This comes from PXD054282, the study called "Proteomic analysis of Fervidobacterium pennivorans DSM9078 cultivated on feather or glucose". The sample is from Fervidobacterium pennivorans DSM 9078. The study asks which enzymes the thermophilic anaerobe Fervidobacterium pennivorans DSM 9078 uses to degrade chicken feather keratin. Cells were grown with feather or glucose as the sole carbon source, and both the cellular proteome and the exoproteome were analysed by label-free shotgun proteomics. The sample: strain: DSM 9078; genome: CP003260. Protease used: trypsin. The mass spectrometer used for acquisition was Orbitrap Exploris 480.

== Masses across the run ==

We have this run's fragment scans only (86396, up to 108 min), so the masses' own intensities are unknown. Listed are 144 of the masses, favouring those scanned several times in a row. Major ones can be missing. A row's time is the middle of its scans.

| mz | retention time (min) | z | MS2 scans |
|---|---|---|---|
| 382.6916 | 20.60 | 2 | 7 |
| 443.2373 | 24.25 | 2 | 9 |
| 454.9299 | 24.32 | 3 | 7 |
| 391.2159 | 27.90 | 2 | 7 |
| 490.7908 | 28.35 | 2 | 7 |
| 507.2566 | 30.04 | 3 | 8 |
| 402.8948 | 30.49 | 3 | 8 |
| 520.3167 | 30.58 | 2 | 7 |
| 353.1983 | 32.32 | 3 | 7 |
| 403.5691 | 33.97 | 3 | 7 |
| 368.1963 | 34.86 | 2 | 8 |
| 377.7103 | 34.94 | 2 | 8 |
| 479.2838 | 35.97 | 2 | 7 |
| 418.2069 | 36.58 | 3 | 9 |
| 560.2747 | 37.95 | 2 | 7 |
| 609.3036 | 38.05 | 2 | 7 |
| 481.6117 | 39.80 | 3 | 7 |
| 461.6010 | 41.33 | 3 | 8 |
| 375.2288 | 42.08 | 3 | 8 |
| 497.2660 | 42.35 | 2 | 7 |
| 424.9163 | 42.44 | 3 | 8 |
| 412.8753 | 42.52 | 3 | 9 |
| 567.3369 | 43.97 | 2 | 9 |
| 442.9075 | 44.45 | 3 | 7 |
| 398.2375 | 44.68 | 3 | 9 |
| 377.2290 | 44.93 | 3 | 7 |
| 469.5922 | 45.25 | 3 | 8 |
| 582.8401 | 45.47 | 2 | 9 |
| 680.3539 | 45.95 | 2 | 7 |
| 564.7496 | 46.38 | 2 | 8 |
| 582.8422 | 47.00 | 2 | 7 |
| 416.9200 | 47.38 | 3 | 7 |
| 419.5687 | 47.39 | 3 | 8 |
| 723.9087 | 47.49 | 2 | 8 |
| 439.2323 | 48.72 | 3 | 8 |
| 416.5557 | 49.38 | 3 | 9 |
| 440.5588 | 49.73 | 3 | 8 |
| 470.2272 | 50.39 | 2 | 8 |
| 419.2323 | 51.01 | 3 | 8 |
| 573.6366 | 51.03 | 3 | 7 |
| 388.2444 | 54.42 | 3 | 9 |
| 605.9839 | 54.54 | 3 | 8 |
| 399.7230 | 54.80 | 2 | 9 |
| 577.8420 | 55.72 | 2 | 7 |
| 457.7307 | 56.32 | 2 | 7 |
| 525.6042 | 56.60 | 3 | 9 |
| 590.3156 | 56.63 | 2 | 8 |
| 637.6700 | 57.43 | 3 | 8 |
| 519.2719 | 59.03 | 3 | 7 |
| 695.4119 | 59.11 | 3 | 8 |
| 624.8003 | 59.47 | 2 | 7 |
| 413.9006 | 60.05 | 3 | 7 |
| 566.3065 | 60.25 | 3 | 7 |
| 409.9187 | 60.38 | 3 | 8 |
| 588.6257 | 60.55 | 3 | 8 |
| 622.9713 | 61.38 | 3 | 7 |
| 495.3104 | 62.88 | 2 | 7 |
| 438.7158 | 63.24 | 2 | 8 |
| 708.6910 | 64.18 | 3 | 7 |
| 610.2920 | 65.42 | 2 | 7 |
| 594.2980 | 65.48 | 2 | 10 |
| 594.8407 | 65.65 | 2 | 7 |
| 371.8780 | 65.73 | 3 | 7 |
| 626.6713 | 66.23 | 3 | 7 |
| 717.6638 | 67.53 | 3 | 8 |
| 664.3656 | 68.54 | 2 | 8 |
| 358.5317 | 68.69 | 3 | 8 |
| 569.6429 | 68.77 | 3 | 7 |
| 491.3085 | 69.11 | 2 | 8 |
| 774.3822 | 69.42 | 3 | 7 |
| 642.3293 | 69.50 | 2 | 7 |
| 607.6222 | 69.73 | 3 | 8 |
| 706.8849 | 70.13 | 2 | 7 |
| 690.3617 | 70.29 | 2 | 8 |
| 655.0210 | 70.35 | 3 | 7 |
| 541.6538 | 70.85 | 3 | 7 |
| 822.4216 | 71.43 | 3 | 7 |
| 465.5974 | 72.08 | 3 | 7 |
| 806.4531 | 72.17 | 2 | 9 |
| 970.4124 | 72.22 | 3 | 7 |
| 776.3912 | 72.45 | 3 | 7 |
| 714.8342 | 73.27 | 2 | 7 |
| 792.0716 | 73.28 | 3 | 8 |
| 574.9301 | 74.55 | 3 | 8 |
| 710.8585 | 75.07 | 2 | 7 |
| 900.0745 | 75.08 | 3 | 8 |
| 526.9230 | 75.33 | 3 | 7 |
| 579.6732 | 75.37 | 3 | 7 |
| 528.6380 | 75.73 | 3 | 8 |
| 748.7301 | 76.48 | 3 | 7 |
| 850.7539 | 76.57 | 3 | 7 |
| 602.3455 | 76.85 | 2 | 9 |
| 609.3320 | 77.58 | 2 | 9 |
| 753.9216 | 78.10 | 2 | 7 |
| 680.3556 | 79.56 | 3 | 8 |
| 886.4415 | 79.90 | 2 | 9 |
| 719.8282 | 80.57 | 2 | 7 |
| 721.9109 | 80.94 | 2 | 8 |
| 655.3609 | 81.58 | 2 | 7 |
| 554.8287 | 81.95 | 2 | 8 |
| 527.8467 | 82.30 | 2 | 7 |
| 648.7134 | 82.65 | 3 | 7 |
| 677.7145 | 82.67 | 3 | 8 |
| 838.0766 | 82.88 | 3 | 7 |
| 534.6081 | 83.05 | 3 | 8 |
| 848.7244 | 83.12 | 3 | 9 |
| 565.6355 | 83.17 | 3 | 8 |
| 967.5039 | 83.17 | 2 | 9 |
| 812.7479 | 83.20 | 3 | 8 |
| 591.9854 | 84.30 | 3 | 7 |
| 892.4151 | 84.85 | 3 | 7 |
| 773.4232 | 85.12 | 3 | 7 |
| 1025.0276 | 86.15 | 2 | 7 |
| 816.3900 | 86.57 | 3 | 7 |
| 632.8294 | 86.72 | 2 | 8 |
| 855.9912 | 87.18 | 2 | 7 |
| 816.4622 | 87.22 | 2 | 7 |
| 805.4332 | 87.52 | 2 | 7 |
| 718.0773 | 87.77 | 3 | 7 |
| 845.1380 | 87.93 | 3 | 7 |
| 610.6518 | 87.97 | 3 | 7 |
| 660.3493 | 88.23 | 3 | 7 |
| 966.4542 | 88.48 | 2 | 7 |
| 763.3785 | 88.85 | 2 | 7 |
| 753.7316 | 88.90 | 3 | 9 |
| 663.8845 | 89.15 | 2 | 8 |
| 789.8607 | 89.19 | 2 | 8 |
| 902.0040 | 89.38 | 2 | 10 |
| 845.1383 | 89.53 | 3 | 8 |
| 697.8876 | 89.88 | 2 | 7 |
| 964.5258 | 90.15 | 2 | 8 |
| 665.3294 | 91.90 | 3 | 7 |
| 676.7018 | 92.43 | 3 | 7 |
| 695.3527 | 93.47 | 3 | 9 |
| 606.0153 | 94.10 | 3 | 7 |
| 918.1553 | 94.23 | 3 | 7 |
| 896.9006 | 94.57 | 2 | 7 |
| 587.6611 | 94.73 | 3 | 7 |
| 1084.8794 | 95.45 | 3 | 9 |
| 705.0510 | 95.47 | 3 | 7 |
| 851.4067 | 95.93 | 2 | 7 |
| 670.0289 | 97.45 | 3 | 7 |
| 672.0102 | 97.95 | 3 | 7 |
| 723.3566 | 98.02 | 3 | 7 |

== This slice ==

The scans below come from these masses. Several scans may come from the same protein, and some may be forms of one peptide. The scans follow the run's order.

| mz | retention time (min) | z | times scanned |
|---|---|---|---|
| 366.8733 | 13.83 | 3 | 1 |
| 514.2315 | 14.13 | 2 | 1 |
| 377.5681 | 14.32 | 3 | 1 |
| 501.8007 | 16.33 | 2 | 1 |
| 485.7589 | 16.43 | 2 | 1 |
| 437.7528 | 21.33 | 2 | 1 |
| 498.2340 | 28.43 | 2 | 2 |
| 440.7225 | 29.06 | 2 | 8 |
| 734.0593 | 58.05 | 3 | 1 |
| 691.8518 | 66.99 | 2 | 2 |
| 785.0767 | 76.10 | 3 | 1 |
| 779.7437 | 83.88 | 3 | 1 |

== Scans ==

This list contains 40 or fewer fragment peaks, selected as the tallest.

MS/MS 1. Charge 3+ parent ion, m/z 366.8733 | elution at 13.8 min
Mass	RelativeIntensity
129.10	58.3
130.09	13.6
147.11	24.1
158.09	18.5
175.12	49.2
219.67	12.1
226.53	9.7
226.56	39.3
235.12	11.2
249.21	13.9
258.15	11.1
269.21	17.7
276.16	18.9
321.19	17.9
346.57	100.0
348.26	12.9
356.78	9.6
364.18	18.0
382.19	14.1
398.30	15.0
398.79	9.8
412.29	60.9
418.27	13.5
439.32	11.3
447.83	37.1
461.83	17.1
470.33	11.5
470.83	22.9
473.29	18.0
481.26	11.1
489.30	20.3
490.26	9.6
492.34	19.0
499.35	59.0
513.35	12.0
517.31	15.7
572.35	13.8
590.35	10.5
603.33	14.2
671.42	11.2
Peptide call: HPFVTGQGKK
Assignment confidence: 85%
Source protein: ATP synthase gamma chain (atpG, H9UB86)
Ions assigned: {"147.11": "y1+", "517.31": "y5+", "321.19": "y9+++", "235.12": "b2+", "382.19": "b3+", "481.26": "b4+", "129.10": "y1-H2O+", "130.09": "y1-NH3+", "364.18": "b3-H2O+"}

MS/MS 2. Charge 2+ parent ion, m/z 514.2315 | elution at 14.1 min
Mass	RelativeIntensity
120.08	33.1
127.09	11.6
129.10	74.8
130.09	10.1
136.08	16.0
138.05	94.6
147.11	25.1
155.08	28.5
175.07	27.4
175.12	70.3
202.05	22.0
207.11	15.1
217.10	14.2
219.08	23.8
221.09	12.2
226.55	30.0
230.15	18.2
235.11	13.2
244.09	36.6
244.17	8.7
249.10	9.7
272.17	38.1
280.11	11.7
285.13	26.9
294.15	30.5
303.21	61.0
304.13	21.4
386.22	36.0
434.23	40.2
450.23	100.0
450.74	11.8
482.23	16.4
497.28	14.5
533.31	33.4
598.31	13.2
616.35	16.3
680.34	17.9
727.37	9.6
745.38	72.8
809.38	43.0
Peptide call: AM(ox)EM(ox)VSTAR
Assignment confidence: 99%
Source protein: ATP synthase gamma chain (atpG, H9UB86)
Ions assigned: {"175.12": "y1+", "434.23": "y4+", "533.31": "y5+", "680.34": "y6+", "809.38": "y7+", "219.08": "b2+", "745.38": "y7-CH4SO+", "155.08": "b2-CH4SO+", "482.23": "prec-CH4SO++"}

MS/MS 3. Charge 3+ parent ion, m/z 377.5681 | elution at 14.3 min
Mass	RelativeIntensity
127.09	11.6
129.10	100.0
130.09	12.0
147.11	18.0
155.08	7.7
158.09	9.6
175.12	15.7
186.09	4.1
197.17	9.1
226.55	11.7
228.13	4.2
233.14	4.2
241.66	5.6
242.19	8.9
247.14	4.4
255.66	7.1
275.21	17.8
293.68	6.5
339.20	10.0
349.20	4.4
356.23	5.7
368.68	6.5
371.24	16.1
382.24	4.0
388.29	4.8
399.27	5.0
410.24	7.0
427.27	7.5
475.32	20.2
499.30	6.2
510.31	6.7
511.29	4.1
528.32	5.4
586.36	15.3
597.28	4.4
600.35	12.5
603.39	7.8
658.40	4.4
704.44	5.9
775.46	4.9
Peptide call: KINATQSLKK
Assignment confidence: 99%
Source protein: ATP synthase gamma chain (atpG, H9UB86)
Ions assigned: {"147.11": "y1+", "275.21": "y2+", "388.29": "y3+", "475.32": "y4+", "603.39": "y5+", "704.44": "y6+", "775.46": "y7+", "242.19": "b2+", "356.23": "b3+", "427.27": "b4+", "528.32": "b5+", "129.10": "y1-H2O+", "130.09": "y1-NH3+", "586.36": "y5-NH3+", "293.68": "y5-NH3++", "339.20": "b3-NH3+", "410.24": "b4-NH3+", "510.31": "b5-H2O+", "511.29": "b5-NH3+", "255.66": "b5-H2O++", "158.09": "internal-NA-CO", "186.09": "internal-NA", "228.13": "internal-IN"}

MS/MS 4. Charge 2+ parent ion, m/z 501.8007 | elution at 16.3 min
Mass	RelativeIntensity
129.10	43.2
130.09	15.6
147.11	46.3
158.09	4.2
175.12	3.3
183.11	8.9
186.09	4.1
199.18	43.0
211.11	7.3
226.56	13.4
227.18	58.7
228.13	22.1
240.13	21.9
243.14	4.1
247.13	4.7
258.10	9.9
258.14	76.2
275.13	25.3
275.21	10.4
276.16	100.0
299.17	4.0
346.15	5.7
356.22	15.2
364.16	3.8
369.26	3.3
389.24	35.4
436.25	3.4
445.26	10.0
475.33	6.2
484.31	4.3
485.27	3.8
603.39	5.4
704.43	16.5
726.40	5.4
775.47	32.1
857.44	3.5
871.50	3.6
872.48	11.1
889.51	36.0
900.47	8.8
Relative to scan 3, the neutral mass is about 128.10 Da lighter. Shared peaks include that scan's y1+, y2+, y4+, y5+, y6+ and y7+. Moved by the same mass: that scan's b3+ to 228.13 (b2+ here), b4+ to 299.17 (b3+ here).
Peptide call: INATQSLKK
Assignment confidence: 99%
Source protein: ATP synthase gamma chain (atpG, H9UB86)
Ions assigned: {"147.11": "y1+", "275.21": "y2+", "475.33": "y4+", "603.39": "y5+", "704.43": "y6+", "775.47": "y7+", "889.51": "y8+", "445.26": "y8++", "228.13": "b2+", "299.17": "b3+", "129.10": "y1-H2O+", "130.09": "y1-NH3+", "871.50": "y8-H2O+", "872.48": "y8-NH3+", "436.25": "y8-H2O++", "211.11": "b2-NH3+"}

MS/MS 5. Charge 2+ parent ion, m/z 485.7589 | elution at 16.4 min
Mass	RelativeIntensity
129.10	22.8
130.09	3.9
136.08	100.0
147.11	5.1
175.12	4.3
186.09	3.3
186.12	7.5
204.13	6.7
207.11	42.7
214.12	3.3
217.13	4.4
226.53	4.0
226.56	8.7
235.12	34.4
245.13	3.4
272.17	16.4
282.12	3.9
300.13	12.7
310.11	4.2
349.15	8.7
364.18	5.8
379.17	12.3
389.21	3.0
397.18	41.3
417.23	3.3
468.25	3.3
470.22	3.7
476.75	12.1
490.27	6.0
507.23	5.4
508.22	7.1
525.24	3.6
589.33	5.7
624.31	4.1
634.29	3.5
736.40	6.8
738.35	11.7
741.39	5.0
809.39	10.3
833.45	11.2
Relative to scan 1, the neutral mass is about 128.09 Da lighter. Recurring here: that scan's b2+ and y1+. Moved by the same mass: scan 1's y5+ to 389.21 (y4+ here).
Peptide call: HPFVTGQGK
Assignment confidence: 99%
Source protein: ATP synthase gamma chain (atpG, H9UB86)
Ions assigned: {"147.11": "y1+", "204.13": "y2+", "389.21": "y4+", "490.27": "y5+", "589.33": "y6+", "736.40": "y7+", "833.45": "y8+", "417.23": "y8++", "235.12": "b2+", "129.10": "y1-H2O+", "130.09": "y1-NH3+", "186.12": "y2-H2O+", "364.18": "b3-H2O+", "476.75": "prec-H2O++"}

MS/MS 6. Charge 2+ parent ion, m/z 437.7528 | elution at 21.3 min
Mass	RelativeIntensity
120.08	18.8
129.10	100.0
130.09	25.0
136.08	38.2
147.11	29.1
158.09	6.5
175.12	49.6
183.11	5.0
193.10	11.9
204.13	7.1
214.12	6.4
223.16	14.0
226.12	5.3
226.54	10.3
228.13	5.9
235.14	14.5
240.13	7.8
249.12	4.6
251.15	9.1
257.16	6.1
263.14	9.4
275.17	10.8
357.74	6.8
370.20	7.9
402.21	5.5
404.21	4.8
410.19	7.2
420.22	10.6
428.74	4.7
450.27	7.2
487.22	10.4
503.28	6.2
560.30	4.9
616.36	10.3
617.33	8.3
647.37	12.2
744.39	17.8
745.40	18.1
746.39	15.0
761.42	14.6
Relative to scan 4, the neutral mass is about 128.10 Da lighter. The peaks in common include scan 4's b2+ and y1+. Shifted by that mass: that scan's y7+ to 647.37 (y6+ here), y8+ to 761.42 (y7+ here).
Peptide call: INATQSLK
Assignment confidence: 70%
Source protein: ATP synthase gamma chain (atpG, H9UB86), if the peptide is right
Ions assigned: {"147.11": "y1+", "647.37": "y6+", "761.42": "y7+", "228.13": "b2+", "129.10": "y1-H2O+", "130.09": "y1-NH3+", "744.39": "y7-NH3+", "428.74": "prec-H2O++"}

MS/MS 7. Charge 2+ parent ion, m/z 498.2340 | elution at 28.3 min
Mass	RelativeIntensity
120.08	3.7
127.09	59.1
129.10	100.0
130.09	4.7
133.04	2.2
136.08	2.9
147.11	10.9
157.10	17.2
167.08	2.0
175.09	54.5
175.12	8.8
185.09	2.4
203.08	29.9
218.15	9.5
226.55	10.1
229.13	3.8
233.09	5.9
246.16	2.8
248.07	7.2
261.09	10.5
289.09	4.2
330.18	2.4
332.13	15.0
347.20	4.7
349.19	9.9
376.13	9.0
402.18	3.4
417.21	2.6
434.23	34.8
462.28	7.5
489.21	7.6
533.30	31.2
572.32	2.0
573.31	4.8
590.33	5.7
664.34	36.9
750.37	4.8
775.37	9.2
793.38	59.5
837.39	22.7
Against scan 2, the neutral mass is about 32.00 Da lighter. Shared peaks include scan 2's y1+, y4+ and y5+.
Peptide call: AMEMVSTAR
Assignment confidence: 99%
Source protein: ATP synthase gamma chain (atpG, H9UB86)
Ions assigned: {"175.12": "y1+", "246.16": "y2+", "347.20": "y3+", "434.23": "y4+", "533.30": "y5+", "664.34": "y6+", "793.38": "y7+", "203.08": "b2+", "332.13": "b3+", "229.13": "y2-NH3+", "330.18": "y3-NH3+", "417.21": "y4-NH3+", "775.37": "y7-H2O+", "175.09": "a2+", "233.09": "internal-ME-CO", "261.09": "internal-ME"}

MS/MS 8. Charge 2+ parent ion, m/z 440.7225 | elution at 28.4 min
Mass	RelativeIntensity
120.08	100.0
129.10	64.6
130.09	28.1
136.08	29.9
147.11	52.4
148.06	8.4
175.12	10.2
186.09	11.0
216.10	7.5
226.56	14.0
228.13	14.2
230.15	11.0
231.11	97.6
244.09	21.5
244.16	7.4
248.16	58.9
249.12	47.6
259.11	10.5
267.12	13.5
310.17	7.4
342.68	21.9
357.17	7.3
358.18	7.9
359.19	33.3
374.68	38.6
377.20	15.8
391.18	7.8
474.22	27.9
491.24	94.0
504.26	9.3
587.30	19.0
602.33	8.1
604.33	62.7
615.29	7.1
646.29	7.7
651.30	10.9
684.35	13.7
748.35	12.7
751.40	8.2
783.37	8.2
Peptide call: EFLNETK
Assignment confidence: 99%
Source protein: ATP synthase gamma chain (atpG, H9UB86)
Ions assigned: {"147.11": "y1+", "248.16": "y2+", "377.20": "y3+", "491.24": "y4+", "604.33": "y5+", "751.40": "y6+", "129.10": "y1-H2O+", "130.09": "y1-NH3+", "230.15": "y2-H2O+", "359.19": "y3-H2O+", "474.22": "y4-NH3+", "587.30": "y5-NH3+", "259.11": "b2-H2O+", "249.12": "a2+", "216.10": "internal-NE-CO", "228.13": "internal-LN", "244.09": "internal-NE", "357.17": "internal-LNE", "120.08": "immonium F"}

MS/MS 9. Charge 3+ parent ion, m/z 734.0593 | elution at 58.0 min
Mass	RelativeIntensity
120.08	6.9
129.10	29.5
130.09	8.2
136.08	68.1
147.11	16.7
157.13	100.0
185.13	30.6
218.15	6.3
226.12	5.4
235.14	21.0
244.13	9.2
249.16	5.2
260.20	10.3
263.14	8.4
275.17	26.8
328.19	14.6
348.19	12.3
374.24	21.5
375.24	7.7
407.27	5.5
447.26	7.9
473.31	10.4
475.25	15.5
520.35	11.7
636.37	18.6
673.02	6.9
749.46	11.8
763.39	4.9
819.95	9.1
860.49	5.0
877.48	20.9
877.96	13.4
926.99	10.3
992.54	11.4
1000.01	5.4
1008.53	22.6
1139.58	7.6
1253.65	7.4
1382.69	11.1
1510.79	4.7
Peptide call: AIYVDKKENFDQLYVVGAK
Assignment confidence: 99%
Source protein: ATP synthase gamma chain (atpG, H9UB86)
Ions assigned: {"147.11": "y1+", "218.15": "y2+", "275.17": "y3+", "374.24": "y4+", "473.31": "y5+", "636.37": "y6+", "749.46": "y7+", "992.54": "y9+", "1253.65": "y11+", "1382.69": "y12+", "1510.79": "y13+", "819.95": "y14++", "926.99": "y16++", "1008.53": "y17++", "185.13": "b2+", "348.19": "b3+", "447.26": "b4+", "129.10": "y1-H2O+", "130.09": "y1-NH3+", "860.49": "y8-NH3+", "1000.01": "y17-NH3++", "157.13": "a2+", "235.14": "internal-YV-CO", "244.13": "internal-DK", "263.14": "internal-YV", "120.08": "immonium F", "136.08": "immonium Y"}

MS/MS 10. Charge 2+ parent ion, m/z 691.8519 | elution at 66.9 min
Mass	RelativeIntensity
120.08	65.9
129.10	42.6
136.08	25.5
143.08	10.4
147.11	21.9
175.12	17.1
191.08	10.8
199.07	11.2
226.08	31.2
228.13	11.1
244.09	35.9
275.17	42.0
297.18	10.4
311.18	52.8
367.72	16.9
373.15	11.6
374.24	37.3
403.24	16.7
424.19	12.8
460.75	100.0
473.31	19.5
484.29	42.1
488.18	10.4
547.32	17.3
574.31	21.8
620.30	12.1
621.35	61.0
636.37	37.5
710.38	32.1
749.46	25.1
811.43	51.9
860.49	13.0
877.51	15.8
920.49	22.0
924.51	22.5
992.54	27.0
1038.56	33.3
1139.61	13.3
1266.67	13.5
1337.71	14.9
Compared with scan 9, this peptide measures about 817.47 Da lighter. The peaks in common include that scan's y1+, y3+, y4+, y5+, y6+, y7+ and y9+.
Peptide call: ENFDQLYVVGAK
Assignment confidence: 99%
Source protein: ATP synthase gamma chain (atpG, H9UB86)
Ions assigned: {"147.11": "y1+", "275.17": "y3+", "374.24": "y4+", "473.31": "y5+", "636.37": "y6+", "749.46": "y7+", "877.51": "y8+", "992.54": "y9+", "1139.61": "y10+", "244.09": "b2+", "129.10": "y1-H2O+", "860.49": "y8-NH3+", "226.08": "b2-H2O+", "373.15": "b3-H2O+", "488.18": "b4-H2O+", "228.13": "internal-VGA", "120.08": "immonium F", "136.08": "immonium Y"}
Further peaks fit a co-eluting peptide: RIVDHIADINLTYSTIAR (3+, m/z 691.05): y1+ 175.12, b4+ 484.29, y5+ 547.32, b5+ 621.35, y6+ 710.38, y7+ 811.43, b8+ 920.49, y8+ 924.51, y9+ 1038.56, y11+ 1266.67, y12+ 1337.71

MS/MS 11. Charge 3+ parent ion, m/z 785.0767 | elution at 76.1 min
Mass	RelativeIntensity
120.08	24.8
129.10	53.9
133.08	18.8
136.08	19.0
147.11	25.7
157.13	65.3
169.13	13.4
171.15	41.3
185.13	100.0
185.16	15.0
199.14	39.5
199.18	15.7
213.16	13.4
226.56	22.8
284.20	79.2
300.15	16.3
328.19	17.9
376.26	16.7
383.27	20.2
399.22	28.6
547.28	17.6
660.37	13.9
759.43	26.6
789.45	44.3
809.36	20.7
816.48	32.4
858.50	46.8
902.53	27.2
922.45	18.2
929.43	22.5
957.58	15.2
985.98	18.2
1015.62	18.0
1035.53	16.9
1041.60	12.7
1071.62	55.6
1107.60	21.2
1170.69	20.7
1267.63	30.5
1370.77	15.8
Peptide call: ALVVIGTDM(ox)GLC(cam)GSFPTEITKK
Assignment confidence: 90%
Source protein: ATP synthase gamma chain (atpG, H9UB86)
Ions assigned: {"147.11": "y1+", "376.26": "y3+", "816.48": "y7+", "1107.60": "y10+", "1267.63": "y11+", "929.43": "y17++", "985.98": "y18++", "185.13": "b2+", "284.20": "b3+", "383.27": "b4+", "129.10": "y1-H2O+", "157.13": "a2+", "171.15": "internal-VV-CO", "199.14": "internal-VV", "213.16": "internal-LV", "120.08": "immonium F"}
Further peaks fit a co-eluting peptide: ALVLDKVSNTPVVLLGIENTKK (3+, m/z 784.47): y7+ 789.45, y8+ 902.53, y9+ 1015.62, b10+ 1041.60

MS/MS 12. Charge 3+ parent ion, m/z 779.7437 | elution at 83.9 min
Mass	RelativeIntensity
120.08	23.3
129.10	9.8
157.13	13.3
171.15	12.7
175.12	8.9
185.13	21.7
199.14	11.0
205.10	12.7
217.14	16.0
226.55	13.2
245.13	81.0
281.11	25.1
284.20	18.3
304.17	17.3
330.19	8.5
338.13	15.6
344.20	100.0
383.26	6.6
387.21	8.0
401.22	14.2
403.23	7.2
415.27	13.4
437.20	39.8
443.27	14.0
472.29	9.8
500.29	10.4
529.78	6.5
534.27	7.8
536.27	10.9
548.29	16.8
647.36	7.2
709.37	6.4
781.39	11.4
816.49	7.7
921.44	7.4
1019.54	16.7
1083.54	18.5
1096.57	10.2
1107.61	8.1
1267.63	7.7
Compared with scan 11, the neutral mass is about 16.00 Da lighter. Shared peaks include scan 11's b2+, b3+, b4+, y7+, y10+ and y11+. Shifted by that mass, divided by the ion's charge: that scan's y17++ to 921.44.
Peptide call: ALVVIGTDMGLC(cam)GSFPTEITKK
Assignment confidence: 90%
Source protein: ATP synthase gamma chain (atpG, H9UB86)
Ions assigned: {"816.49": "y7+", "1107.61": "y10+", "1267.63": "y11+", "921.44": "y17++", "185.13": "b2+", "284.20": "b3+", "383.26": "b4+", "129.10": "y1-H2O+", "157.13": "a2+", "120.08": "immonium F"}

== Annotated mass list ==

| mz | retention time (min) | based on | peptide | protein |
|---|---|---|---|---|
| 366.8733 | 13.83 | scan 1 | HPFVTGQGKK | atpG |
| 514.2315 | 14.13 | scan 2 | AM(ox)EM(ox)VSTAR | atpG |
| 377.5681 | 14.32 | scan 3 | KINATQSLKK | atpG |
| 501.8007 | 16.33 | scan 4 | INATQSLKK | atpG |
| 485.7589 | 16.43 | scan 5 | HPFVTGQGK | atpG |
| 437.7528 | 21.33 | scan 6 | INATQSLK (uncertain) | atpG, if the peptide is right |
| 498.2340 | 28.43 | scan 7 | AMEMVSTAR | atpG |
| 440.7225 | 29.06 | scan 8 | EFLNETK | atpG |
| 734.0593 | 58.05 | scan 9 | AIYVDKKENFDQLYVVGAK | atpG |
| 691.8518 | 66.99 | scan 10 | ENFDQLYVVGAK | atpG |
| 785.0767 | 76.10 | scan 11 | ALVVIGTDM(ox)GLC(cam)GSFPTEITKK | atpG |
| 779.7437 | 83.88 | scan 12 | ALVVIGTDMGLC(cam)GSFPTEITKK | atpG |

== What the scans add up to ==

- Scans 1, 2, 3, 4, 5, 7, 8, 9, 10, 11 and 12: 9 peptides of ATP synthase gamma chain (atpG, H9UB86). These scans cover residues 12-21, 25-33, 46-52 and 64-114 of its 276 residues. Scan 6 may belong here too.